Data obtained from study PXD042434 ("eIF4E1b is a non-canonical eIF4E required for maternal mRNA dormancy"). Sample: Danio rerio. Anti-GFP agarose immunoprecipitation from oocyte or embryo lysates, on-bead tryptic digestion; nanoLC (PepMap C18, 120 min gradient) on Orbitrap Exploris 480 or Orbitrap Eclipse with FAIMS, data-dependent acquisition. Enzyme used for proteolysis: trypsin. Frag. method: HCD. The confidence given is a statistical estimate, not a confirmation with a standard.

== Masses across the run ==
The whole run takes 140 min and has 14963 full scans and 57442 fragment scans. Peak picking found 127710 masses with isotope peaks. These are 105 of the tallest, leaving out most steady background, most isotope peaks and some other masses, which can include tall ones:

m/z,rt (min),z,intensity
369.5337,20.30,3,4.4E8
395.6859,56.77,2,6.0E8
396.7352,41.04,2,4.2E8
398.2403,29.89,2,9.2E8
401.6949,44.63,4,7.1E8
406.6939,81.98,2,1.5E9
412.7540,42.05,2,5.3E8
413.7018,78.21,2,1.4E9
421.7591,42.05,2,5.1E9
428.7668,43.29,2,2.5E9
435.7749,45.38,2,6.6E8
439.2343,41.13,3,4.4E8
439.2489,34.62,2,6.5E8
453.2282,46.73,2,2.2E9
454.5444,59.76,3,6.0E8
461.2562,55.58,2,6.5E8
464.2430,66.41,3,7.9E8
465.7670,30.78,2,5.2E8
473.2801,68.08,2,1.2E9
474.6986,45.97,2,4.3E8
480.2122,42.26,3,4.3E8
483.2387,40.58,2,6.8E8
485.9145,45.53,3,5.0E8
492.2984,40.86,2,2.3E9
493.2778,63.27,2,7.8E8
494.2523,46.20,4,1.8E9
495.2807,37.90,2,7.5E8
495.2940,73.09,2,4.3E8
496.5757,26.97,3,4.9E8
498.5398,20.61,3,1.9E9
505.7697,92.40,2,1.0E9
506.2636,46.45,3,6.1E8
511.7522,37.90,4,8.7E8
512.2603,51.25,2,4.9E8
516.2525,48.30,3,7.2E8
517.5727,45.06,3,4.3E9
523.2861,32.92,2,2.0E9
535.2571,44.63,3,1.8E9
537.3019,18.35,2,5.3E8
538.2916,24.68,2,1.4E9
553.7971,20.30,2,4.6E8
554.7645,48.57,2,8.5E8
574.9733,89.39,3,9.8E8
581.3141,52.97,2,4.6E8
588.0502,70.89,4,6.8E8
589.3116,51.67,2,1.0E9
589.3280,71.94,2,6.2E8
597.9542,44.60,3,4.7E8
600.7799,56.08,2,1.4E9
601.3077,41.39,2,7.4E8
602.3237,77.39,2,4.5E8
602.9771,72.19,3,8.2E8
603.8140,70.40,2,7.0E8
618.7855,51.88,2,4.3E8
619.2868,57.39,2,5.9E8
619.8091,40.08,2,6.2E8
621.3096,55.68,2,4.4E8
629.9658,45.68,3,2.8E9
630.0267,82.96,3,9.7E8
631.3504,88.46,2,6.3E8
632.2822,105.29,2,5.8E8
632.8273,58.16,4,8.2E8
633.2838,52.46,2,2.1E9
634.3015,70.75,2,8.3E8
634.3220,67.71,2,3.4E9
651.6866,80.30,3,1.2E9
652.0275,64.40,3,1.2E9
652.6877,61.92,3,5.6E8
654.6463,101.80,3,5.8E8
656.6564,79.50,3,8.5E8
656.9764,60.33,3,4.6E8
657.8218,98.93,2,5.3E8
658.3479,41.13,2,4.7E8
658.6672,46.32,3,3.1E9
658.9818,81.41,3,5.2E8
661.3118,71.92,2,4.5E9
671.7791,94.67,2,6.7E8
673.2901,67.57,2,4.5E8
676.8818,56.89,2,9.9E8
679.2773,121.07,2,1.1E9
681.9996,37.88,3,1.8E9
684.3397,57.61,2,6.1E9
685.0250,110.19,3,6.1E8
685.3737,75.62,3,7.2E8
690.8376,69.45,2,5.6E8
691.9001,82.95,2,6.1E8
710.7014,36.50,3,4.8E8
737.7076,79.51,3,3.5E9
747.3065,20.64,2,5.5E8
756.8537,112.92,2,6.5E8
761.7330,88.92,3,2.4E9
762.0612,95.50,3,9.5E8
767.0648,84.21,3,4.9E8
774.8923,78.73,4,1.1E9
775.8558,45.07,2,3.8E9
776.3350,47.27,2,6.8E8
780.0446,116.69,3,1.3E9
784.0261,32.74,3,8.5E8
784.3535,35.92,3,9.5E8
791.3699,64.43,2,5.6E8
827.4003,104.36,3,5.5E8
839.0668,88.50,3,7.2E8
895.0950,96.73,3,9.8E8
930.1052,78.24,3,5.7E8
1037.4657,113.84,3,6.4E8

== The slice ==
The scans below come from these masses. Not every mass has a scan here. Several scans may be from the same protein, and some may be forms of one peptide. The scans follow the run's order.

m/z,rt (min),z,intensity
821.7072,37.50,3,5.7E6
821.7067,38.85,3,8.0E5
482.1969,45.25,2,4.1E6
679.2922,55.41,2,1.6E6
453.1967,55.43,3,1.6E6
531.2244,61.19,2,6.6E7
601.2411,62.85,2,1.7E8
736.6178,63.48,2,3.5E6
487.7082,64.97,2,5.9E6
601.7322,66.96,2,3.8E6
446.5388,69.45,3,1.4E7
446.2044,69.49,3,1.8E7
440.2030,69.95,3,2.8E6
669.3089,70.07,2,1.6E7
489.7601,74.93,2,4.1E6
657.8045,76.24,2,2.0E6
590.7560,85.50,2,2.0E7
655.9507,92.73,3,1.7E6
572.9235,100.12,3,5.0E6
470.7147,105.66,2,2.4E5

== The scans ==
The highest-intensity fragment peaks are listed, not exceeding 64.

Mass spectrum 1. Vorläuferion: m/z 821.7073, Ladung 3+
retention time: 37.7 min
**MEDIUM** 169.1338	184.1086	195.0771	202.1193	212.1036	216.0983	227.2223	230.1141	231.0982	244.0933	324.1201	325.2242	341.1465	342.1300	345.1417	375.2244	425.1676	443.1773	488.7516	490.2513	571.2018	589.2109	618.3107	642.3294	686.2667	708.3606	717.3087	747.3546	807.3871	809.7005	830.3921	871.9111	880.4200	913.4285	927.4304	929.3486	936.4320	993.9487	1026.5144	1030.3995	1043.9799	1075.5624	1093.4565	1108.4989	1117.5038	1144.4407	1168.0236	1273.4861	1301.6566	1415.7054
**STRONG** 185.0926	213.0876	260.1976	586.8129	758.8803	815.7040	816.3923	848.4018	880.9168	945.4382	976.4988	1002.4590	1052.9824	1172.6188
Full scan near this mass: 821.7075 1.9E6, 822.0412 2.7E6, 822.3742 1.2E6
Assignment: QTETNEEN(+0.98)TNEPVKTEQDDLK
Certainty: very strong, 98%
Alternatives: none found
From: Zygote arrest protein 1 (zar1, Q7T3T8)
What each peak is: 202.1193 is a(2)+, 212.1036 is b(2)-H2O+, 213.0876 is b(2)-NH3+, 216.0983 is internal TN, 230.1141 is b(2)+, 231.0982 is internal TE, 244.0933 is internal NE, 260.1976 is y(2)+, 325.2242 is internal PVK, 341.1465 is b(3)-H2O+, 342.1300 is b(3)-NH3+, 345.1417 is internal ETN, 375.2244 is y(3)+, 443.1773 is b(4)-NH3+, 488.7516 is y(8)++, 490.2513 is y(4)+, 586.8129 is y(10)++, 618.3107 is y(5)+, 642.3294 is y(11)-H2O++, 686.2667 is b(6)-NH3+, 708.3606 is y(12)++, 747.3546 is y(6)+, 758.8803 is y(13)++, 807.3871 is y(14)-H2O++, 815.7040 is precursor-H2O+++, 816.3923 is y(14)++, 830.3921 is y(7)-H2O+, 848.4018 is y(7)+, 871.9111 is y(15)-H2O++, 880.9168 is y(15)++, 929.3486 is b(8)-H2O+, 936.4320 is y(16)-H2O++, 945.4382 is y(16)++, 976.4988 is y(8)+, 993.9487 is y(17)-NH3++, 1002.4590 is y(17)++, 1030.3995 is b(9)-H2O+, 1043.9799 is y(18)-H2O++, 1052.9824 is y(18)++, 1075.5624 is y(9)+, 1093.4565 is b(19)-H2O++, 1108.4989 is y(19)-H2O++, 1117.5038 is y(19)++, 1144.4407 is b(10)-H2O+, 1168.0236 is y(20)++, 1172.6188 is y(10)+, 1273.4861 is b(11)-H2O+, 1301.6566 is y(11)+, 1415.7054 is y(12)+

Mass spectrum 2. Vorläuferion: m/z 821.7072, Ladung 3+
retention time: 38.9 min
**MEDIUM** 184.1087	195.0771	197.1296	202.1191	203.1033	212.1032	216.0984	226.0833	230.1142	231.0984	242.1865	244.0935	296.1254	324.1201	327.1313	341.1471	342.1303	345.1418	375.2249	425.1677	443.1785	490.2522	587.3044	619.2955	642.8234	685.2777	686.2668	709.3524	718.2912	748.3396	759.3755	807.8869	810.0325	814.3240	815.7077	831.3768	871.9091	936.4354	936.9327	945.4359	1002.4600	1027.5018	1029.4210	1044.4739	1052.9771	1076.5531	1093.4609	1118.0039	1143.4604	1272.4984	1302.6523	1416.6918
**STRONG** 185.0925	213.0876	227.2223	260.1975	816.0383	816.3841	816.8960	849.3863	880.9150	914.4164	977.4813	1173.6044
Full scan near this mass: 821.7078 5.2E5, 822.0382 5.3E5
The same precursor as scan 1. A modification may sit on another residue here, which would move the fragments between the two sites. Shared peaks include scan 1's b(2)+, y(2)+, y(3)+, y(4)+, y(15)++, y(16)++, y(17)++ and y(18)++.
Assignment: QTETNEENTNEPVKTEQ(+0.98)DDLK
Certainty: very strong, 99%
Alternatives: none found
From: Zygote arrest protein 1 (zar1, Q7T3T8)
What each peak is: 197.1296 is internal PV, 202.1191 is a(2)+, 203.1033 is internal TE-CO, 212.1032 is b(2)-H2O+, 213.0876 is b(2)-NH3+, 216.0984 is internal TN, 226.0833 is internal NE-H2O, 230.1142 is b(2)+, 231.0984 is internal TE, 242.1865 is y(2)-H2O+, 244.0935 is internal NE, 260.1975 is y(2)+, 327.1313 is internal ETN-H2O, 341.1471 is b(3)-H2O+, 342.1303 is b(3)-NH3+, 345.1418 is internal ETN, 375.2249 is y(3)+, 443.1785 is b(4)-NH3+, 490.2522 is y(4)+, 587.3044 is y(10)++, 619.2955 is y(5)+, 642.8234 is y(11)-H2O++, 685.2777 is b(6)-H2O+, 686.2668 is b(6)-NH3+, 748.3396 is y(6)+, 759.3755 is y(13)++, 807.8869 is y(14)-NH3++, 814.3240 is b(7)-H2O+, 815.7077 is precursor-H2O+++, 816.0383 is precursor-NH3+++, 831.3768 is y(7)-H2O+, 849.3863 is y(7)+, 871.9091 is y(15)-H2O++, 880.9150 is y(15)++, 936.4354 is y(16)-H2O++, 936.9327 is y(16)-NH3++, 945.4359 is y(16)++, 977.4813 is y(8)+, 1002.4600 is y(17)++, 1029.4210 is b(9)-H2O+, 1044.4739 is y(18)-NH3++, 1052.9771 is y(18)++, 1076.5531 is y(9)+, 1093.4609 is b(19)-H2O++, 1143.4604 is b(10)-H2O+, 1173.6044 is y(10)+, 1272.4984 is b(11)-H2O+, 1302.6523 is y(11)+, 1416.6918 is y(12)+

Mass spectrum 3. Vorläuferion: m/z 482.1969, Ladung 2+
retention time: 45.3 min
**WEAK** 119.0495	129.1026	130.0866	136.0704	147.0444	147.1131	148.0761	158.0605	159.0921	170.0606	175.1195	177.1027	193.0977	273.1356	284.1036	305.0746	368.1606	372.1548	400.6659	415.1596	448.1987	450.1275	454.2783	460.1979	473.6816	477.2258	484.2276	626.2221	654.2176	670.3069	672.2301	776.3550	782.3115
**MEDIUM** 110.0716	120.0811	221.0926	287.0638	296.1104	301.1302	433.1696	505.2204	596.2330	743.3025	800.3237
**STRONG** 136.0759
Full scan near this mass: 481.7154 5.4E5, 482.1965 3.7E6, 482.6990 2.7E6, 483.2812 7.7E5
Assignment: YGFYHC[+45.9877]K
Certainty: strong, 90%
Alternatives: none found
From: Zygote arrest protein 1 (zar1, Q7T3T8)
What each peak is: 110.0716 is H immonium, 120.0811 is F immonium, 129.1026 is y(1)-H2O+, 130.0866 is y(1)-NH3+, 136.0759 is Y immonium, 147.1131 is y(1)+, 193.0977 is a(2)+, 221.0926 is b(2)+, 273.1356 is internal YH-CO, 287.0638 is internal HC[+45.9877], 296.1104 is y(2)+, 301.1302 is internal YH, 368.1606 is b(3)+, 372.1548 is y(5)++, 400.6659 is y(6)++, 415.1596 is y(3)-H2O+, 433.1696 is y(3)+, 448.1987 is internal FYH, 450.1275 is internal YHC[+45.9877], 473.6816 is precursor-NH3++, 505.2204 is internal GFYH, 596.2330 is y(4)+, 743.3025 is y(5)+, 800.3237 is y(6)+

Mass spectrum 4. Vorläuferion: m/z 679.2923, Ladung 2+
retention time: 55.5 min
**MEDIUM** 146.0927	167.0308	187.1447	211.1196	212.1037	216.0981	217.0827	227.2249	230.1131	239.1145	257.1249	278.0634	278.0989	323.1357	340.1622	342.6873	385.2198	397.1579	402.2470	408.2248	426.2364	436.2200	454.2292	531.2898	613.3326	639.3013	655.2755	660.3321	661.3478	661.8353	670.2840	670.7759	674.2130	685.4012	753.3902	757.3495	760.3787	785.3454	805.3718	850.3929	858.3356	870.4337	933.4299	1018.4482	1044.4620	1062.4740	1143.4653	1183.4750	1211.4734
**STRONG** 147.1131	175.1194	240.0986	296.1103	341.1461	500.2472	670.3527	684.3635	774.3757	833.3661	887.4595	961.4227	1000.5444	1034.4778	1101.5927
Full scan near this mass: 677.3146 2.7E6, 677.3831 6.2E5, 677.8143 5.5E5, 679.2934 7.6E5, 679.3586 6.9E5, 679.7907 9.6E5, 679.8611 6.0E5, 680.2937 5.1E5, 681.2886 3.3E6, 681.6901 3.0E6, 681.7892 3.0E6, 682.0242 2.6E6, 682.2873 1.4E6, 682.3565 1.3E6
Assignment: RVEDIAC[+45.9877]QTC[+45.9877]K
Certainty: strong, 90%
Alternatives: none found
From: Zygote arrest protein 1 (zar1, Q7T3T8)
What each peak is: 147.1131 is y(1)+, 278.0989 is y(2)-H2O+, 296.1103 is y(2)+, 342.6873 is b(6)++, 385.2198 is b(3)+, 397.1579 is y(3)+, 500.2472 is b(4)+, 613.3326 is b(5)+, 670.2840 is precursor-H2O++, 670.7759 is precursor-NH3++, 674.2130 is y(5)+, 684.3635 is b(6)+, 805.3718 is a(7)+, 833.3661 is b(7)+, 858.3356 is y(7)+, 933.4299 is a(8)+, 961.4227 is b(8)+, 1034.4778 is a(9)+, 1044.4620 is b(9)-H2O+, 1062.4740 is b(9)+, 1183.4750 is a(10)+, 1211.4734 is b(10)+

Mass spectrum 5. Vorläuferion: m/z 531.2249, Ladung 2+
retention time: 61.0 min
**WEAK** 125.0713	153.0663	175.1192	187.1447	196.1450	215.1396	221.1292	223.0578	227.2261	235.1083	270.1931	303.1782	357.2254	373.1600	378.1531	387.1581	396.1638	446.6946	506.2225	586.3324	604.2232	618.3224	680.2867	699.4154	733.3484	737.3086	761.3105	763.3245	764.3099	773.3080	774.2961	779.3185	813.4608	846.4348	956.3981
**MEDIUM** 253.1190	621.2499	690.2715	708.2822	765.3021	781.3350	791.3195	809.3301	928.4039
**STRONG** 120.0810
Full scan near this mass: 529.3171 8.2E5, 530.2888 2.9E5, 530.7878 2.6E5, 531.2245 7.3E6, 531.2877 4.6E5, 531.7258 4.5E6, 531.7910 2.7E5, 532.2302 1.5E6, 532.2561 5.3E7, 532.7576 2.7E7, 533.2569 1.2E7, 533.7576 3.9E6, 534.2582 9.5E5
Assignment: RLSC[+45.9877]DSTFS
Certainty: strong, 90%
Alternatives: none found
From: Zygote arrest protein 1 (zar1, Q7T3T8)
What each peak is: 120.0810 is F immonium, 235.1083 is y(2)-H2O+, 253.1190 is y(2)+, 270.1931 is b(2)+, 357.2254 is b(3)+, 396.1638 is b(7)-H2O++, 506.2225 is b(4)+, 604.2232 is b(5)-NH3+, 621.2499 is b(5)+, 680.2867 is a(6)+, 690.2715 is b(6)-H2O+, 708.2822 is b(6)+, 781.3350 is a(7)+, 791.3195 is b(7)-H2O+, 809.3301 is b(7)+, 928.4039 is a(8)+, 956.3981 is b(8)+

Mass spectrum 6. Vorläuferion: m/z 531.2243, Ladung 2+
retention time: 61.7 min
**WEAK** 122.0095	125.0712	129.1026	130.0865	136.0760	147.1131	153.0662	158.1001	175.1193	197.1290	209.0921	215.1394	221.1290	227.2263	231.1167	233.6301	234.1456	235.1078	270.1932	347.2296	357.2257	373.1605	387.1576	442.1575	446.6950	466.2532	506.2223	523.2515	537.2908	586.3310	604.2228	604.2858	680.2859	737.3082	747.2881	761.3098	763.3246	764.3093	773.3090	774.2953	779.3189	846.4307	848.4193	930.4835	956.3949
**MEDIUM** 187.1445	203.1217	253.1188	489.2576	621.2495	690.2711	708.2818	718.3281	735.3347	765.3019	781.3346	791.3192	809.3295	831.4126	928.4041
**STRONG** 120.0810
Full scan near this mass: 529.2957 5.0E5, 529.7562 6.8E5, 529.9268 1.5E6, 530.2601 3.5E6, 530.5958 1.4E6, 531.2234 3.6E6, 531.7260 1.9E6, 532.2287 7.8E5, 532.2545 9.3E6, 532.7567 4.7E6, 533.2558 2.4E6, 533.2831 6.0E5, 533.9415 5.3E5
Same precursor as scan 5. Shared peaks include that scan's b(2)+, b(3)+, b(4)+, b(5)+, b(6)+, b(7)+, b(8)+ and y(2)+.
Assignment: RLSC[+45.9877]DSTFS
Certainty: strong, 90%
Alternatives: none found
From: Zygote arrest protein 1 (zar1, Q7T3T8)
What each peak is: 120.0810 is F immonium, 235.1078 is y(2)-H2O+, 253.1188 is y(2)+, 270.1932 is b(2)+, 357.2257 is b(3)+, 506.2223 is b(4)+, 604.2228 is b(5)-NH3+, 621.2495 is b(5)+, 680.2859 is a(6)+, 690.2711 is b(6)-H2O+, 708.2818 is b(6)+, 781.3346 is a(7)+, 791.3192 is b(7)-H2O+, 809.3295 is b(7)+, 928.4041 is a(8)+, 956.3949 is b(8)+

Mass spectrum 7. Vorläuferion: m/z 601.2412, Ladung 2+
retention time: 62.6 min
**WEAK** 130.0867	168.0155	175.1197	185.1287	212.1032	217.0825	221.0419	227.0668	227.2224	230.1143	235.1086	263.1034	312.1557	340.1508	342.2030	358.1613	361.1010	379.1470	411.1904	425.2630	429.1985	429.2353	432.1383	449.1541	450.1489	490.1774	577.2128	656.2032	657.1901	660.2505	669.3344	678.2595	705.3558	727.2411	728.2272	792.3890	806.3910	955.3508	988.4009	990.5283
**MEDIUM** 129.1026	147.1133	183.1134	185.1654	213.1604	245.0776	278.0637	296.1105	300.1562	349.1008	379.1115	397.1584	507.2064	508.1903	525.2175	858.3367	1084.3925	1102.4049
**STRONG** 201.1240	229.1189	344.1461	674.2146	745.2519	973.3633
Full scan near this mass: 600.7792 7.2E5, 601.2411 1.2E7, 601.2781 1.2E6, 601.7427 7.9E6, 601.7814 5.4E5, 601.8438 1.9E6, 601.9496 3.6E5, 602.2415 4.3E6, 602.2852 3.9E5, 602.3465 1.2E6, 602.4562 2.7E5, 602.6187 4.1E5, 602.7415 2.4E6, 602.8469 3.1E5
Compared with scan 4, this peptide measures about 156.10 Da lighter. Recurring here: that scan's y(1)+, y(2)+, y(3)+, y(5)+ and y(7)+. Moved by the same mass: scan 4's b(3)+ to 229.1189 (b(2)+ here), b(4)+ to 344.1461 (b(3)+ here).
Assignment: VEDIAC[+45.9877]QTC[+45.9877]K
Certainty: strong, 90%
Alternatives: none found
From: Zygote arrest protein 1 (zar1, Q7T3T8)
What each peak is: 129.1026 is y(1)-H2O+, 130.0867 is y(1)-NH3+, 147.1133 is y(1)+, 185.1287 is internal IA, 201.1240 is a(2)+, 212.1032 is internal QT-H2O, 217.0825 is internal ED-CO, 221.0419 is internal AC[+45.9877], 227.0668 is internal ED-H2O, 229.1189 is b(2)+, 230.1143 is internal QT, 245.0776 is internal ED, 278.0637 is internal C[+45.9877]Q, 296.1105 is y(2)+, 300.1562 is internal DIA, 340.1508 is internal EDI-H2O, 344.1461 is b(3)+, 349.1008 is internal AC[+45.9877]Q, 358.1613 is internal EDI, 361.1010 is internal C[+45.9877]QT-H2O, 379.1115 is internal C[+45.9877]QT, 379.1470 is y(3)-H2O+, 397.1584 is y(3)+, 429.1985 is internal EDIA, 449.1541 is internal DIAC[+45.9877], 450.1489 is internal AC[+45.9877]QT, 507.2064 is y(4)-H2O+, 508.1903 is y(4)-NH3+, 525.2175 is y(4)+, 656.2032 is y(5)-H2O+, 657.1901 is y(5)-NH3+, 674.2146 is y(5)+, 727.2411 is y(6)-H2O+, 728.2272 is y(6)-NH3+, 745.2519 is y(6)+, 858.3367 is y(7)+, 955.3508 is y(8)-H2O+, 973.3633 is y(8)+, 1084.3925 is y(9)-H2O+, 1102.4049 is y(9)+

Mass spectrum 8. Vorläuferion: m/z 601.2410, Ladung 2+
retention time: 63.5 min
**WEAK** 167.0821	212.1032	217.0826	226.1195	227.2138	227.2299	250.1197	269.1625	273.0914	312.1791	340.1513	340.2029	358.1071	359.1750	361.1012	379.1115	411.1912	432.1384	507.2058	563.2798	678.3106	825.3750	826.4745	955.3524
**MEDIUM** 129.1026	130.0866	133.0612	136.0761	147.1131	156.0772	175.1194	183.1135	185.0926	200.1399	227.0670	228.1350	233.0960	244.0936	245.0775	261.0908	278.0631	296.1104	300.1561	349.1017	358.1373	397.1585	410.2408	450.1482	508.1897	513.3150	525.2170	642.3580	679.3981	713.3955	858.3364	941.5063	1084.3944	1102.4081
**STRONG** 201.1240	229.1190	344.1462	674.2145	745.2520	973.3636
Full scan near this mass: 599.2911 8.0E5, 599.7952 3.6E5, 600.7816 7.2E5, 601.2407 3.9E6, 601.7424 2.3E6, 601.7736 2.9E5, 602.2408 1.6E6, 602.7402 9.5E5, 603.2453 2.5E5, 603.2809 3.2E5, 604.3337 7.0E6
Same precursor as scan 7. Shared peaks include scan 7's y(2)+, y(3)+, y(4)+, y(5)+, y(6)+, y(7)+, y(8)+ and y(9)+.
Assignment: VEDIAC[+45.9877]QTC[+45.9877]K
Certainty: strong, 90%
Alternatives: none found
From: Zygote arrest protein 1 (zar1, Q7T3T8)
What each peak is: 129.1026 is y(1)-H2O+, 130.0866 is y(1)-NH3+, 147.1131 is y(1)+, 201.1240 is a(2)+, 217.0826 is internal ED-CO, 227.0670 is internal ED-H2O, 229.1190 is b(2)+, 245.0775 is internal ED, 278.0631 is internal C[+45.9877]Q, 296.1104 is y(2)+, 300.1561 is internal DIA, 344.1462 is b(3)+, 349.1017 is internal AC[+45.9877]Q, 361.1012 is internal C[+45.9877]QT-H2O, 379.1115 is internal C[+45.9877]QT, 397.1585 is y(3)+, 450.1482 is internal AC[+45.9877]QT, 507.2058 is y(4)-H2O+, 508.1897 is y(4)-NH3+, 525.2170 is y(4)+, 674.2145 is y(5)+, 745.2520 is y(6)+, 858.3364 is y(7)+, 955.3524 is y(8)-H2O+, 973.3636 is y(8)+, 1084.3944 is y(9)-H2O+, 1102.4081 is y(9)+

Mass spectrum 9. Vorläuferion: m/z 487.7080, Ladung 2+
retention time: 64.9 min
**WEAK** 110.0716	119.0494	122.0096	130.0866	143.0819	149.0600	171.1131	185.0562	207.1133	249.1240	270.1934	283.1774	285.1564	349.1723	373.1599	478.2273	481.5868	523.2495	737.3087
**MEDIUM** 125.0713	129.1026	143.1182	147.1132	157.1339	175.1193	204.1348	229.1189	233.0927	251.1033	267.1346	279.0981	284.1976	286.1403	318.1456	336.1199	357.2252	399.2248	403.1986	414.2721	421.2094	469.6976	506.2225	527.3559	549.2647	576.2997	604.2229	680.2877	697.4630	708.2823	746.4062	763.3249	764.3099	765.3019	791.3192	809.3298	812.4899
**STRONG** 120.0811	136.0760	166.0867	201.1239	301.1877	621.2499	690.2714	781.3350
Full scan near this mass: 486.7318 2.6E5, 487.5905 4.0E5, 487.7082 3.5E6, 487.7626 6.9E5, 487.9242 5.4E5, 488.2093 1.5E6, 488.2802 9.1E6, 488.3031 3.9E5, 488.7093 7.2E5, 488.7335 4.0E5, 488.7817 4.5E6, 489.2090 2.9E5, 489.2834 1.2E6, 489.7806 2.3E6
Compared with scan 6, the neutral mass is about 87.03 Da lighter. Shared peaks include that scan's b(2)+, b(3)+, b(4)+, b(5)+, b(6)+ and b(7)+. Moved by the same mass: that scan's y(2)+ to 166.0867 (y(1)+ here).
Assignment: RLSC[+45.9877]DSTF
Certainty: strong, 90%
Alternatives: none found
From: Zygote arrest protein 1 (zar1, Q7T3T8)
What each peak is: 120.0811 is F immonium, 166.0867 is y(1)+, 249.1240 is y(2)-H2O+, 267.1346 is y(2)+, 270.1934 is b(2)+, 357.2252 is b(3)+, 478.2273 is a(4)+, 506.2225 is b(4)+, 604.2229 is b(5)-NH3+, 621.2499 is b(5)+, 680.2877 is a(6)+, 690.2714 is b(6)-H2O+, 708.2823 is b(6)+, 781.3350 is a(7)+, 791.3192 is b(7)-H2O+, 809.3298 is b(7)+

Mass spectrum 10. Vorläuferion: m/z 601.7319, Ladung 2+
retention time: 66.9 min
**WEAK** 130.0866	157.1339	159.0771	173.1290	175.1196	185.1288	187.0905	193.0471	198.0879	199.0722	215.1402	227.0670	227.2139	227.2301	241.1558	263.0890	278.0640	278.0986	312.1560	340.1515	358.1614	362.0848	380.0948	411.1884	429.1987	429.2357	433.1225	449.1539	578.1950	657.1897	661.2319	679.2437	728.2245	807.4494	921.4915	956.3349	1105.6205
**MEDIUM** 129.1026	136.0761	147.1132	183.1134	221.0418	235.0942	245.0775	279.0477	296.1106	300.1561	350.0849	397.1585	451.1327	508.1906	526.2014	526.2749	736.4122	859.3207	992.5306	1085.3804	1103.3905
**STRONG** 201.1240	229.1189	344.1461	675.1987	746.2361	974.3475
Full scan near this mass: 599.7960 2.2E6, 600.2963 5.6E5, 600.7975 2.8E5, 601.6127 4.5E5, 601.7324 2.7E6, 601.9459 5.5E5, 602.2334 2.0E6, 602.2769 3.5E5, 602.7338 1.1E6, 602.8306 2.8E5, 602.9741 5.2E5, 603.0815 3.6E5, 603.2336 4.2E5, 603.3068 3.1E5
Compared with scan 7, the neutral mass is about 0.98 Da heavier. The peaks in common include scan 7's b(2)+, b(3)+, y(1)+, y(2)+ and y(3)+. Shifted by that mass: scan 7's y(4)+ to 526.2014, y(5)+ to 675.1987, y(6)+ to 746.2361, y(7)+ to 859.3207, y(8)+ to 974.3475.
Assignment: VEDIAC[+45.9877]Q[+0.9840]TC[+45.9877]K
Certainty: strong, 90%
Alternatives: none found
From: Zygote arrest protein 1 (zar1, Q7T3T8)
What each peak is: 129.1026 is y(1)-H2O+, 130.0866 is y(1)-NH3+, 147.1132 is y(1)+, 157.1339 is internal IA-CO, 185.1288 is internal IA, 193.0471 is internal AC[+45.9877]-CO, 201.1240 is a(2)+, 221.0418 is internal AC[+45.9877], 227.0670 is internal ED-H2O, 229.1189 is b(2)+, 245.0775 is internal ED, 278.0986 is y(2)-H2O+, 279.0477 is internal C[+45.9877]Q[+0.9840], 296.1106 is y(2)+, 300.1561 is internal DIA, 340.1515 is internal EDI-H2O, 344.1461 is b(3)+, 350.0849 is internal AC[+45.9877]Q[+0.9840], 358.1614 is internal EDI, 362.0848 is internal C[+45.9877]Q[+0.9840]T-H2O, 380.0948 is internal C[+45.9877]Q[+0.9840]T, 397.1585 is y(3)+, 429.1987 is internal EDIA, 449.1539 is internal DIAC[+45.9877], 451.1327 is internal AC[+45.9877]Q[+0.9840]T, 508.1906 is y(4)-H2O+, 526.2014 is y(4)+, 657.1897 is y(5)-H2O+, 675.1987 is y(5)+, 728.2245 is y(6)-H2O+, 746.2361 is y(6)+, 859.3207 is y(7)+, 956.3349 is y(8)-H2O+, 974.3475 is y(8)+, 1085.3804 is y(9)-H2O+, 1103.3905 is y(9)+

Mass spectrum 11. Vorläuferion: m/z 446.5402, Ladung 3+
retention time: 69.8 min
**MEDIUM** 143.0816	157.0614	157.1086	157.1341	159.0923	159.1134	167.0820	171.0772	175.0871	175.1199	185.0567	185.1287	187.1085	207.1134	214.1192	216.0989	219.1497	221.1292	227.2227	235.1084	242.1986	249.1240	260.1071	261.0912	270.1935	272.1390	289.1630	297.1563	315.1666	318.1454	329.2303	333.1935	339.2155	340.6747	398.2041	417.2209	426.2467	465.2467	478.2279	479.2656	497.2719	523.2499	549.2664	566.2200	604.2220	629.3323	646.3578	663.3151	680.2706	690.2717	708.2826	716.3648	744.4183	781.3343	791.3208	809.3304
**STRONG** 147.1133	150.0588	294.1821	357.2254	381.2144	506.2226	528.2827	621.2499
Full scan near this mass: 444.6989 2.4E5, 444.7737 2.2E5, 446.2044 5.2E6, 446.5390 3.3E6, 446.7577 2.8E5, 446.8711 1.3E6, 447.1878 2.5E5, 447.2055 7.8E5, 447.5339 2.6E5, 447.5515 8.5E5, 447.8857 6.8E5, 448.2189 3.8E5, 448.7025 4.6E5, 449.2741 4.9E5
Assignment: RLSC[+45.9877]DSTFSFK at M+1
Certainty: strong, 90%
Alternatives: none found
From: Zygote arrest protein 1 (zar1, Q7T3T8)
What each peak is: 147.1133 is y(1)+, 207.1134 is internal FS-CO, 221.1292 is internal TF-CO, 235.1084 is internal FS, 242.1986 is a(2)+, 249.1240 is internal TF, 270.1935 is b(2)+, 294.1821 is y(2)+, 315.1666 is y(5)++, 329.2303 is a(3)+, 339.2155 is b(3)-H2O+, 357.2254 is b(3)+, 381.2144 is y(3)+, 478.2279 is a(4)+, 506.2226 is b(4)+, 528.2827 is y(4)+, 604.2220 is b(5)-NH3+, 621.2499 is b(5)+, 629.3323 is y(5)+, 690.2717 is b(6)-H2O+, 708.2826 is b(6)+, 716.3648 is y(6)+, 781.3343 is a(7)+, 791.3208 is b(7)-H2O+, 809.3304 is b(7)+

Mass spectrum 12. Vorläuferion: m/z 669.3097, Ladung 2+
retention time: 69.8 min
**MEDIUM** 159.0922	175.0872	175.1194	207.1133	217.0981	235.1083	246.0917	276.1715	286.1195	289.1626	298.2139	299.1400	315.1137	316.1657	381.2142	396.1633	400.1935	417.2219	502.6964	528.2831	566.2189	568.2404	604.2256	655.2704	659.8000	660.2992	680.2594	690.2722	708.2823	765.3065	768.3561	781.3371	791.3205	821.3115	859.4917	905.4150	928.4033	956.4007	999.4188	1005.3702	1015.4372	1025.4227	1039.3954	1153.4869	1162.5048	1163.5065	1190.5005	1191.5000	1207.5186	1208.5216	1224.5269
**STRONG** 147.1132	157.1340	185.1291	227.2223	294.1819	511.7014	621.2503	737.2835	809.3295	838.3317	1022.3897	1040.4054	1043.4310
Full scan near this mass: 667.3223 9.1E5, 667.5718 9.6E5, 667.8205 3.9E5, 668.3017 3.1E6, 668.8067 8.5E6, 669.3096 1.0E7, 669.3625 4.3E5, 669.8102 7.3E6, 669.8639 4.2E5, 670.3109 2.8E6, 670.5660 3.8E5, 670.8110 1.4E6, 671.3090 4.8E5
Assignment: RLSC[+45.9877]DSTFSFK at M+1
Certainty: strong, 90%
Alternatives: none found
From: Zygote arrest protein 1 (zar1, Q7T3T8)
What each peak is: 147.1132 is y(1)+, 276.1715 is y(2)-H2O+, 294.1819 is y(2)+, 381.2142 is y(3)+, 396.1633 is b(7)-H2O++, 528.2831 is y(4)+, 604.2256 is b(5)-NH3+, 621.2503 is b(5)+, 659.8000 is precursor-H2O++, 660.2992 is precursor-NH3++, 690.2722 is b(6)-H2O+, 708.2823 is b(6)+, 781.3371 is a(7)+, 791.3205 is b(7)-H2O+, 809.3295 is b(7)+, 928.4033 is a(8)+, 956.4007 is b(8)+, 1015.4372 is a(9)+, 1025.4227 is b(9)-H2O+, 1043.4310 is b(9)+, 1162.5048 is a(10)+, 1163.5065 is a(10)+ isotope, 1190.5005 is b(10)+, 1191.5000 is b(10)+ isotope

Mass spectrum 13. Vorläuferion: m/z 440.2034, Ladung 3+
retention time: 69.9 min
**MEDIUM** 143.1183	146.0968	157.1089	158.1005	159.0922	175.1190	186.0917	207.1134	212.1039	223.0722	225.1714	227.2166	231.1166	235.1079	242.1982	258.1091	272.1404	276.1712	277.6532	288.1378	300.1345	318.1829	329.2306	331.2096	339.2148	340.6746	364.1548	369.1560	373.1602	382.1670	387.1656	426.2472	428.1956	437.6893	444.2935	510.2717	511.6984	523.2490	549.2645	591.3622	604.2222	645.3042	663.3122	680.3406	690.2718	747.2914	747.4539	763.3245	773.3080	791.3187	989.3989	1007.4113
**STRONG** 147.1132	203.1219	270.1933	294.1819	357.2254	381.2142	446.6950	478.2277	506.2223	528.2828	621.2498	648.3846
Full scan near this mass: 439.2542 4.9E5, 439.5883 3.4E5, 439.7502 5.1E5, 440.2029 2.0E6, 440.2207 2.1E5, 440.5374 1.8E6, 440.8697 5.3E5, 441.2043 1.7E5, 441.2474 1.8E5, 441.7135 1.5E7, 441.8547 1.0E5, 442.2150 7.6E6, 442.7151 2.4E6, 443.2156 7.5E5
Assignment: RLSC[+45.9877]DS[-18.0106]TFSFK
Certainty: very weak, 20%
Alternatives: RLSC[+45.9877]DST[-18.0106]FSFK (very weak, 20%); anything else (weak, 60%)
The fragments leave the site open.
From: Zygote arrest protein 1 (zar1, Q7T3T8), if the peptide is right
What each peak is (best match): 147.1132 is y(1)+, 207.1134 is internal FS-CO, 235.1079 is internal FS, 242.1982 is a(2)+, 270.1933 is b(2)+, 276.1712 is y(2)-H2O+, 294.1819 is y(2)+, 329.2306 is a(3)+, 339.2148 is b(3)-H2O+, 340.6746 is y(6)-H2O++, 357.2254 is b(3)+, 381.2142 is y(3)+, 478.2277 is a(4)+, 506.2223 is b(4)+, 510.2717 is y(4)-H2O+, 528.2828 is y(4)+, 604.2222 is b(5)-NH3+, 621.2498 is b(5)+, 680.3406 is y(6)-H2O+, 690.2718 is b(6)+, 763.3245 is a(7)+, 773.3080 is b(7)-H2O+, 791.3187 is b(7)+, 1007.4113 is b(9)-H2O+

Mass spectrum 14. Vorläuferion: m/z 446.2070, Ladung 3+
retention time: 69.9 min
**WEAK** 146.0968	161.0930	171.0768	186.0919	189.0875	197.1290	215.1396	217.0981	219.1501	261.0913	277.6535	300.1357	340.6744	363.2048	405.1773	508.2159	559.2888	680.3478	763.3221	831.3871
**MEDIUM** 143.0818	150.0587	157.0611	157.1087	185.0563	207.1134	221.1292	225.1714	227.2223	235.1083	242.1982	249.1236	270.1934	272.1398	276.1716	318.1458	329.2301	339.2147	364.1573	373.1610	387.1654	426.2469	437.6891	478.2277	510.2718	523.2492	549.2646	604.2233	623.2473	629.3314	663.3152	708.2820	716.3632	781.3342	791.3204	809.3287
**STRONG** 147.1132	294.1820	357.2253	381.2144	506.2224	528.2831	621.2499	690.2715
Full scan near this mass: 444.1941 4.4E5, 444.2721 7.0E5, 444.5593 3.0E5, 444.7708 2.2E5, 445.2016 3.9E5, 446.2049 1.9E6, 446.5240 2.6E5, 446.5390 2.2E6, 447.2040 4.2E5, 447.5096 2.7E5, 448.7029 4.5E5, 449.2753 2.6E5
Against scan 5, the neutral mass is about 275.16 Da heavier. Shared peaks include that scan's b(2)+, b(3)+, b(4)+, b(5)+, b(6)+ and b(7)+. Moved by the same mass: that scan's y(2)+ to 528.2831 (y(4)+ here).
Assignment: RLSC[+45.9877]DSTFSFK
Certainty: strong, 90%
Alternatives: none found
From: Zygote arrest protein 1 (zar1, Q7T3T8)
What each peak is: 147.1132 is y(1)+, 161.0930 is internal ST-CO, 171.0768 is internal ST-H2O, 189.0875 is internal ST, 207.1134 is internal FS-CO, 217.0981 is internal FS-H2O, 221.1292 is internal TF-CO, 235.1083 is internal FS, 242.1982 is a(2)+, 249.1236 is internal TF, 270.1934 is b(2)+, 276.1716 is y(2)-H2O+, 294.1820 is y(2)+, 329.2301 is a(3)+, 339.2147 is b(3)-H2O+, 357.2253 is b(3)+, 363.2048 is y(3)-H2O+, 381.2144 is y(3)+, 478.2277 is a(4)+, 506.2224 is b(4)+, 510.2718 is y(4)-H2O+, 528.2831 is y(4)+, 604.2233 is b(5)-NH3+, 621.2499 is b(5)+, 629.3314 is y(5)+, 690.2715 is b(6)-H2O+, 708.2820 is b(6)+, 716.3632 is y(6)+, 781.3342 is a(7)+, 791.3204 is b(7)-H2O+, 809.3287 is b(7)+, 831.3871 is y(7)+

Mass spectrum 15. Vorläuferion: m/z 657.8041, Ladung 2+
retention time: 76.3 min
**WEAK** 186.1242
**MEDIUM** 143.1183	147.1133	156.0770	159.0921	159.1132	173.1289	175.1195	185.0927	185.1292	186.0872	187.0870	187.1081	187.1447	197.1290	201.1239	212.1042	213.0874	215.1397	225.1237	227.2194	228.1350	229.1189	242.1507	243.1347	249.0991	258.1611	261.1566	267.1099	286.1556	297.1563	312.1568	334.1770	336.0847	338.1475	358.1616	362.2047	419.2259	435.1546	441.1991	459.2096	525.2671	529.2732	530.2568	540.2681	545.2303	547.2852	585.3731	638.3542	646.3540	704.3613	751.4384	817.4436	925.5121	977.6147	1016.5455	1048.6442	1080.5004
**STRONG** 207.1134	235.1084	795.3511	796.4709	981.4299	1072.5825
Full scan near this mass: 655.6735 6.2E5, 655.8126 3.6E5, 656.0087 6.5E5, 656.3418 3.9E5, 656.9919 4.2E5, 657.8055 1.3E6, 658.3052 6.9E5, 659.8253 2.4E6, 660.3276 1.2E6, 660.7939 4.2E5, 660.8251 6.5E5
Assignment: AYVWC[+45.9877]VQGTNK
Certainty: strong, 90%
Alternatives: none found
From: Zygote arrest protein 1 (zar1, Q7T3T8)
What each peak is: 147.1133 is y(1)+, 159.0921 is W immonium, 186.0872 is internal QG, 207.1134 is a(2)+, 228.1350 is internal VQ, 235.1084 is b(2)+, 258.1611 is internal VW-CO, 261.1566 is y(2)+, 286.1556 is internal VW, 334.1770 is b(3)+, 336.0847 is internal WC[+45.9877], 362.2047 is y(3)+, 419.2259 is y(4)+, 435.1546 is internal VWC[+45.9877], 529.2732 is y(5)-H2O+, 530.2568 is y(5)-NH3+, 547.2852 is y(5)+, 646.3540 is y(6)+, 795.3511 is y(7)+, 981.4299 is y(8)+, 1080.5004 is y(9)+

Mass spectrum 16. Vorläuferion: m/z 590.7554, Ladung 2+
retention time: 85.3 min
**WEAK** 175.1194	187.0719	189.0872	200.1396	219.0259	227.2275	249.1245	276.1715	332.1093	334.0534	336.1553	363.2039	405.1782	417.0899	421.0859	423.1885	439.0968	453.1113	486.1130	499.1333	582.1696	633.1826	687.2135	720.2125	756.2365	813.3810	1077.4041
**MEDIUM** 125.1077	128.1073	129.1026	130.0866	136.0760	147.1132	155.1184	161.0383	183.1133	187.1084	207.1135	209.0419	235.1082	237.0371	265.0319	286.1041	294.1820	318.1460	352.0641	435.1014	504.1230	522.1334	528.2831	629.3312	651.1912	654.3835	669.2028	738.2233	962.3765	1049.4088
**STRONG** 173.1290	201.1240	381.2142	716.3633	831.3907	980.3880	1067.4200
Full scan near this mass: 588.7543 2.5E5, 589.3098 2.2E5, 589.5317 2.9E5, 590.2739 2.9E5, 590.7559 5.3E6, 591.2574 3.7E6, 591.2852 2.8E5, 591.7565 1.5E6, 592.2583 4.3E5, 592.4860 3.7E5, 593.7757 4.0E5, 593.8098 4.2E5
Against scan 14, the neutral mass is about 156.10 Da lighter. The peaks in common include that scan's y(1)+, y(2)+, y(3)+, y(4)+, y(5)+, y(6)+ and y(7)+. Shifted by that mass: scan 14's b(3)+ to 201.1240 (b(2)+ here).
Assignment: LSC[+45.9877]DSTFSFK
Certainty: strong, 90%
Alternatives: none found
From: Zygote arrest protein 1 (zar1, Q7T3T8)
What each peak is: 129.1026 is y(1)-H2O+, 130.0866 is y(1)-NH3+, 147.1132 is y(1)+, 173.1290 is a(2)+, 183.1133 is b(2)-H2O+, 189.0872 is internal ST, 201.1240 is b(2)+, 207.1135 is internal FS-CO, 209.0419 is internal SC[+45.9877]-CO, 219.0259 is internal SC[+45.9877]-H2O, 235.1082 is internal FS, 237.0371 is internal SC[+45.9877], 249.1245 is internal TF, 265.0319 is internal C[+45.9877]D, 276.1715 is y(2)-H2O+, 294.1820 is y(2)+, 318.1460 is internal STF-H2O, 332.1093 is b(3)-H2O+, 334.0534 is internal SC[+45.9877]D-H2O, 336.1553 is internal STF, 352.0641 is internal SC[+45.9877]D, 363.2039 is y(3)-H2O+, 381.2142 is y(3)+, 423.1885 is internal STFS, 439.0968 is internal SC[+45.9877]DS, 453.1113 is internal C[+45.9877]DST, 528.2831 is y(4)+, 629.3312 is y(5)+, 716.3633 is y(6)+, 813.3810 is y(7)-H2O+, 831.3907 is y(7)+, 962.3765 is y(8)-H2O+, 980.3880 is y(8)+, 1049.4088 is y(9)-H2O+, 1067.4200 is y(9)+

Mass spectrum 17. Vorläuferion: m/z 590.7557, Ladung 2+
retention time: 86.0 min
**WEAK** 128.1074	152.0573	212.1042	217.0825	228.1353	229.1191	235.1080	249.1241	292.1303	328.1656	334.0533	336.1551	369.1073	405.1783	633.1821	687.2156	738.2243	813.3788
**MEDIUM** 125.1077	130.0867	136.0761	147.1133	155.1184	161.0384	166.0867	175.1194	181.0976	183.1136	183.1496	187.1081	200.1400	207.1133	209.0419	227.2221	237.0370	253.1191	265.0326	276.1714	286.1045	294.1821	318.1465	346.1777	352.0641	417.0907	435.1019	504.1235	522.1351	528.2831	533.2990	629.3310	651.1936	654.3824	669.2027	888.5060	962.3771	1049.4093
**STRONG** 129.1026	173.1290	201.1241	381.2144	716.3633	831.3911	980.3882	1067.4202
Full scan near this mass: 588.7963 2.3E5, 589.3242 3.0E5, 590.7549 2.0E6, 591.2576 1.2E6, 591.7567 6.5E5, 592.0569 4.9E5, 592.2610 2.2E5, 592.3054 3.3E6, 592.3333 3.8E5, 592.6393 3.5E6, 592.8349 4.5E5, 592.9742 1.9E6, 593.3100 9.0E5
Same precursor as scan 16. Recurring here: that scan's y(2)+, y(3)+, y(4)+, y(5)+, y(6)+, y(7)+, y(8)+ and y(9)+.
Assignment: LSC[+45.9877]DSTFSFK
Certainty: strong, 90%
Alternatives: none found
From: Zygote arrest protein 1 (zar1, Q7T3T8)
What each peak is: 129.1026 is y(1)-H2O+, 130.0867 is y(1)-NH3+, 147.1133 is y(1)+, 173.1290 is a(2)+, 183.1136 is b(2)-H2O+, 201.1241 is b(2)+, 207.1133 is internal FS-CO, 209.0419 is internal SC[+45.9877]-CO, 235.1080 is internal FS, 237.0370 is internal SC[+45.9877], 249.1241 is internal TF, 265.0326 is internal C[+45.9877]D, 276.1714 is y(2)-H2O+, 294.1821 is y(2)+, 318.1465 is internal STF-H2O, 334.0533 is internal SC[+45.9877]D-H2O, 336.1551 is internal STF, 352.0641 is internal SC[+45.9877]D, 381.2144 is y(3)+, 528.2831 is y(4)+, 629.3310 is y(5)+, 716.3633 is y(6)+, 813.3788 is y(7)-H2O+, 831.3911 is y(7)+, 962.3771 is y(8)-H2O+, 980.3882 is y(8)+, 1049.4093 is y(9)-H2O+, 1067.4202 is y(9)+

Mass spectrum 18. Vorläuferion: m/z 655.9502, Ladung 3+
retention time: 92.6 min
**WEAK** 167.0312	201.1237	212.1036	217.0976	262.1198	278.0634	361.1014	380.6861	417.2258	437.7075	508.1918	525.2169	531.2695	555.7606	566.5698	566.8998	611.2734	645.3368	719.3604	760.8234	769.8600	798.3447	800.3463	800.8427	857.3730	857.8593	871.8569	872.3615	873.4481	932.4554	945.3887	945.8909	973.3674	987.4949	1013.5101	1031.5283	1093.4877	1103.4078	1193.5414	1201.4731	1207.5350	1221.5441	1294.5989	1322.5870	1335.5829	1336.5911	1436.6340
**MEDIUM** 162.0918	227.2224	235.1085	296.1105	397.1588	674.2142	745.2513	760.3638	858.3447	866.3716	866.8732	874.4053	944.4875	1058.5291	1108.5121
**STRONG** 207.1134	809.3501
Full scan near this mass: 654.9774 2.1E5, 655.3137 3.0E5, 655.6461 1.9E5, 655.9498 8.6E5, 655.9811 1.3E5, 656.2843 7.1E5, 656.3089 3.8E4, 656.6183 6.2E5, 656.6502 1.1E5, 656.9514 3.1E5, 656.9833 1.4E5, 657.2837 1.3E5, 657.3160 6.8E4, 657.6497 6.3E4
Against scan 4, the neutral mass is about 608.26 Da heavier. The peaks in common include scan 4's y(2)+, y(3)+ and y(5)+. Moved by the same mass: scan 4's b(4)+ to 1108.5121 (b(9)+ here).
Assignment: SFNPYRVEDIAC[+45.9877]QTC[+45.9877]K
Certainty: strong, 90%
Alternatives: none found
From: Zygote arrest protein 1 (zar1, Q7T3T8)
What each peak is: 207.1134 is a(2)+, 212.1036 is internal NP, 217.0976 is b(2)-H2O+, 235.1085 is b(2)+, 262.1198 is internal FN, 278.0634 is internal C[+45.9877]Q, 296.1105 is y(2)+, 397.1588 is y(3)+, 417.2258 is internal PYR, 508.1918 is y(4)-NH3+, 525.2169 is y(4)+, 531.2695 is internal NPYR, 645.3368 is internal PYRVE, 674.2142 is y(5)+, 745.2513 is y(6)+, 760.3638 is internal PYRVED, 760.8234 is y(12)++, 800.3463 is y(13)-H2O++, 800.8427 is y(13)-NH3++, 809.3501 is y(13)++, 857.3730 is y(14)-H2O++, 857.8593 is y(14)-NH3++, 866.3716 is y(14)++, 866.8732 is y(14)++ isotope, 973.3674 is y(8)+, 1108.5121 is b(9)+, 1201.4731 is y(10)+

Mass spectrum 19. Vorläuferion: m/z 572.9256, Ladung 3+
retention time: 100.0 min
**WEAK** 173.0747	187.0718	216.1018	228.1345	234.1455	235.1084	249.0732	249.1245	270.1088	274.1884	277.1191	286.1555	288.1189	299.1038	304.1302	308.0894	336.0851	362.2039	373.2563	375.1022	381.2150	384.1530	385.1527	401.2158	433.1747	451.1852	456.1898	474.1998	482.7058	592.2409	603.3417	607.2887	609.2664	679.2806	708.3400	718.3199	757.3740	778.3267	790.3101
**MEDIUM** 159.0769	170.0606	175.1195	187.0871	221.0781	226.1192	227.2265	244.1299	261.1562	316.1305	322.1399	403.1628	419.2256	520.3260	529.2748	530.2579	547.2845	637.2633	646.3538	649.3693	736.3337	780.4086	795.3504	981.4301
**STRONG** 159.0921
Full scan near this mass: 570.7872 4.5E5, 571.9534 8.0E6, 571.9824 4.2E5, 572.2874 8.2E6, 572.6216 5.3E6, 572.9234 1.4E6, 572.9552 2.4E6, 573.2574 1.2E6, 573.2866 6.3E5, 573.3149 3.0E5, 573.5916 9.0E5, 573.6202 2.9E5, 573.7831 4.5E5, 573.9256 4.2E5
Compared with scan 15, this peptide measures about 402.16 Da heavier. Recurring here: scan 15's y(2)+, y(3)+, y(4)+, y(5)+, y(6)+, y(7)+ and y(8)+. Moved by the same mass: that scan's b(2)+ to 637.2633 (b(5)+ here), b(3)+ to 736.3337 (b(6)+ here).
Assignment: WESAYVWC[+45.9877]VQGTNK
Certainty: strong, 90%
Alternatives: none found
From: Zygote arrest protein 1 (zar1, Q7T3T8)
What each peak is: 159.0769 is internal SA, 159.0921 is W immonium, 221.0781 is internal C[+45.9877]V-CO, 228.1345 is internal VQ, 235.1084 is internal AY, 244.1299 is y(2)-NH3+, 249.0732 is internal C[+45.9877]V, 261.1562 is y(2)+, 270.1088 is internal ESA-H2O, 286.1555 is internal VW, 288.1189 is internal ESA, 304.1302 is internal SAY-H2O, 308.0894 is internal WC[+45.9877]-CO, 316.1305 is b(2)+, 322.1399 is internal SAY, 336.0851 is internal WC[+45.9877], 362.2039 is y(3)+, 385.1527 is b(3)-H2O+, 401.2158 is y(4)-H2O+, 403.1628 is b(3)+, 419.2256 is y(4)+, 451.1852 is internal ESAY, 456.1898 is b(4)-H2O+, 474.1998 is b(4)+, 482.7058 is y(8)-NH3++, 529.2748 is y(5)-H2O+, 530.2579 is y(5)-NH3+, 547.2845 is y(5)+, 609.2664 is a(5)+, 637.2633 is b(5)+, 646.3538 is y(6)+, 708.3400 is a(6)+, 718.3199 is b(6)-H2O+, 736.3337 is b(6)+, 778.3267 is y(7)-NH3+, 795.3504 is y(7)+, 981.4301 is y(8)+

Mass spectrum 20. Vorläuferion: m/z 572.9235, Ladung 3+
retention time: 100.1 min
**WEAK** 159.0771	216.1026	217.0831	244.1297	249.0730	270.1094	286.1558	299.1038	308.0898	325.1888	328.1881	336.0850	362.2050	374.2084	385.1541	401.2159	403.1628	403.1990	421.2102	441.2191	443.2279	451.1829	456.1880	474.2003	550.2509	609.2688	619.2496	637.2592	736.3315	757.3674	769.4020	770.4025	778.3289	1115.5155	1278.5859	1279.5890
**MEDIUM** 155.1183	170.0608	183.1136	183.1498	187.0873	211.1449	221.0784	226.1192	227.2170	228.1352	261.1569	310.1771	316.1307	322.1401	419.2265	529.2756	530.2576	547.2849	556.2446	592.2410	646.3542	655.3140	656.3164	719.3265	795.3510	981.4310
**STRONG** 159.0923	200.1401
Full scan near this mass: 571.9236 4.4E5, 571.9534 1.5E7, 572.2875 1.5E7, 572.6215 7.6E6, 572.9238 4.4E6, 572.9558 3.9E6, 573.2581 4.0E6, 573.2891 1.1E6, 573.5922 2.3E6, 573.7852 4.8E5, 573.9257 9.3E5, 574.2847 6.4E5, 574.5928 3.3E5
Same precursor as scan 19 and at about the same time. The peaks in common include that scan's b(6)+, y(2)+, y(3)+, y(4)+, y(5)+, y(6)+, y(7)+ and y(8)+.
Assignment: WESAYVWC[+45.9877]VQGTNK
Certainty: strong, 90%
Alternatives: none found
From: Zygote arrest protein 1 (zar1, Q7T3T8)
What each peak is: 159.0771 is internal SA, 159.0923 is W immonium, 217.0831 is internal ES, 221.0784 is internal C[+45.9877]V-CO, 244.1297 is y(2)-NH3+, 249.0730 is internal C[+45.9877]V, 261.1569 is y(2)+, 286.1558 is internal VW, 308.0898 is internal WC[+45.9877]-CO, 316.1307 is b(2)+, 322.1401 is internal SAY, 336.0850 is internal WC[+45.9877], 362.2050 is y(3)+, 385.1541 is b(3)-H2O+, 401.2159 is y(4)-H2O+, 403.1628 is b(3)+, 419.2265 is y(4)+, 421.2102 is internal SAYV, 451.1829 is internal ESAY, 456.1880 is b(4)-H2O+, 474.2003 is b(4)+, 529.2756 is y(5)-H2O+, 530.2576 is y(5)-NH3+, 547.2849 is y(5)+, 609.2688 is a(5)+, 619.2496 is b(5)-H2O+, 637.2592 is b(5)+, 646.3542 is y(6)+, 736.3315 is b(6)+, 778.3289 is y(7)-NH3+, 795.3510 is y(7)+, 981.4310 is y(8)+
Probably co-isolated: NLPIYSEEIVDMYK, 3+, precursor 571.95. Ions: 228.1352 is b(2)+, 310.1771 is y(2)+, 325.1888 is b(3)+, 441.2191 is y(3)+, 556.2446 is y(4)+, 655.3140 is y(5)+

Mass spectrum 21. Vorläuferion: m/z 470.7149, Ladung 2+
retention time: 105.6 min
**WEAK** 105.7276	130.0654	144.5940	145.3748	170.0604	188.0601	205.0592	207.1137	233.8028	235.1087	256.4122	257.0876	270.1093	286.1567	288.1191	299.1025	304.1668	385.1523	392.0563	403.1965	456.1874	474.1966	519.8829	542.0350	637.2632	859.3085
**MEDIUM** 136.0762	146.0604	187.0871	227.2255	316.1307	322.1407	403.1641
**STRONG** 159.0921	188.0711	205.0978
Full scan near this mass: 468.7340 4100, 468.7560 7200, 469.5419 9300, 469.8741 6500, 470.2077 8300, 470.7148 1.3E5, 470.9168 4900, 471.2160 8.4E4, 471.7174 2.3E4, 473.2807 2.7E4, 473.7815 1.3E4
Compared with scan 20, the neutral mass is about 776.33 Da lighter. Shared peaks include scan 20's b(2)+, b(3)+, b(4)+ and b(5)+. Moved by the same mass: that scan's y(8)+ to 205.0978 (y(1)+ here).
Assignment: WESAYVW
Certainty: very strong, 99%
Alternatives: none found
From: Zygote arrest protein 1 (zar1, Q7T3T8)
What each peak is: 136.0762 is Y immonium, 159.0921 is W immonium, 187.0871 is y(1)-H2O+, 205.0978 is y(1)+, 270.1093 is internal ESA-H2O, 286.1567 is y(2)-H2O+, 288.1191 is internal ESA, 304.1668 is y(2)+, 316.1307 is b(2)+, 322.1407 is internal SAY, 385.1523 is b(3)-H2O+, 403.1641 is b(3)+, 456.1874 is b(4)-H2O+, 474.1966 is b(4)+, 637.2632 is b(5)+

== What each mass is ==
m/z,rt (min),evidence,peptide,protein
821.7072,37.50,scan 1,QTETNEEN(+0.98)TNEPVKTEQDDLK,zar1
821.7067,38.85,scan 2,QTETNEENTNEPVKTEQ(+0.98)DDLK,zar1
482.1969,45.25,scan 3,YGFYHC[+45.9877]K,zar1
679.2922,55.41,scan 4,RVEDIAC[+45.9877]QTC[+45.9877]K,zar1
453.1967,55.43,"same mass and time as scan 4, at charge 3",RVEDIAC[+45.9877]QTC[+45.9877]K,zar1
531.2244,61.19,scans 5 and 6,RLSC[+45.9877]DSTFS,zar1
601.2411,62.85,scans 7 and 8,VEDIAC[+45.9877]QTC[+45.9877]K,zar1
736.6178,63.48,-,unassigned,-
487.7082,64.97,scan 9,RLSC[+45.9877]DSTF,zar1
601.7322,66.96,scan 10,VEDIAC[+45.9877]Q[+0.9840]TC[+45.9877]K,zar1
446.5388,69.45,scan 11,RLSC[+45.9877]DSTFSFK at M+1,zar1
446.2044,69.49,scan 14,RLSC[+45.9877]DSTFSFK,zar1
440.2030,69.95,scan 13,RLSC[+45.9877]DS[-18.0106]TFSFK (only a guess),"zar1, if the peptide is right"
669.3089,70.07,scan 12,RLSC[+45.9877]DSTFSFK at M+1,zar1
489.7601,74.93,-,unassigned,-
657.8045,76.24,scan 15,AYVWC[+45.9877]VQGTNK,zar1
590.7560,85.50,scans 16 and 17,LSC[+45.9877]DSTFSFK,zar1
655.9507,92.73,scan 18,SFNPYRVEDIAC[+45.9877]QTC[+45.9877]K,zar1
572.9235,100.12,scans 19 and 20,WESAYVWC[+45.9877]VQGTNK,zar1
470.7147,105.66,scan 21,WESAYVW,zar1

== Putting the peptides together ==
- Scans 1, 2, 3, 4, 5, 6, 7, 8, 9, 10, 11, 12, 14, 15, 16, 17, 18, 19, 20 and 21: 12 peptides of Zygote arrest protein 1 (zar1, Q7T3T8). These scans cover residues 198-218, 232-238, 244-257, 270-285 and 316-326 of its 329 residues. Scan 13 may belong here too.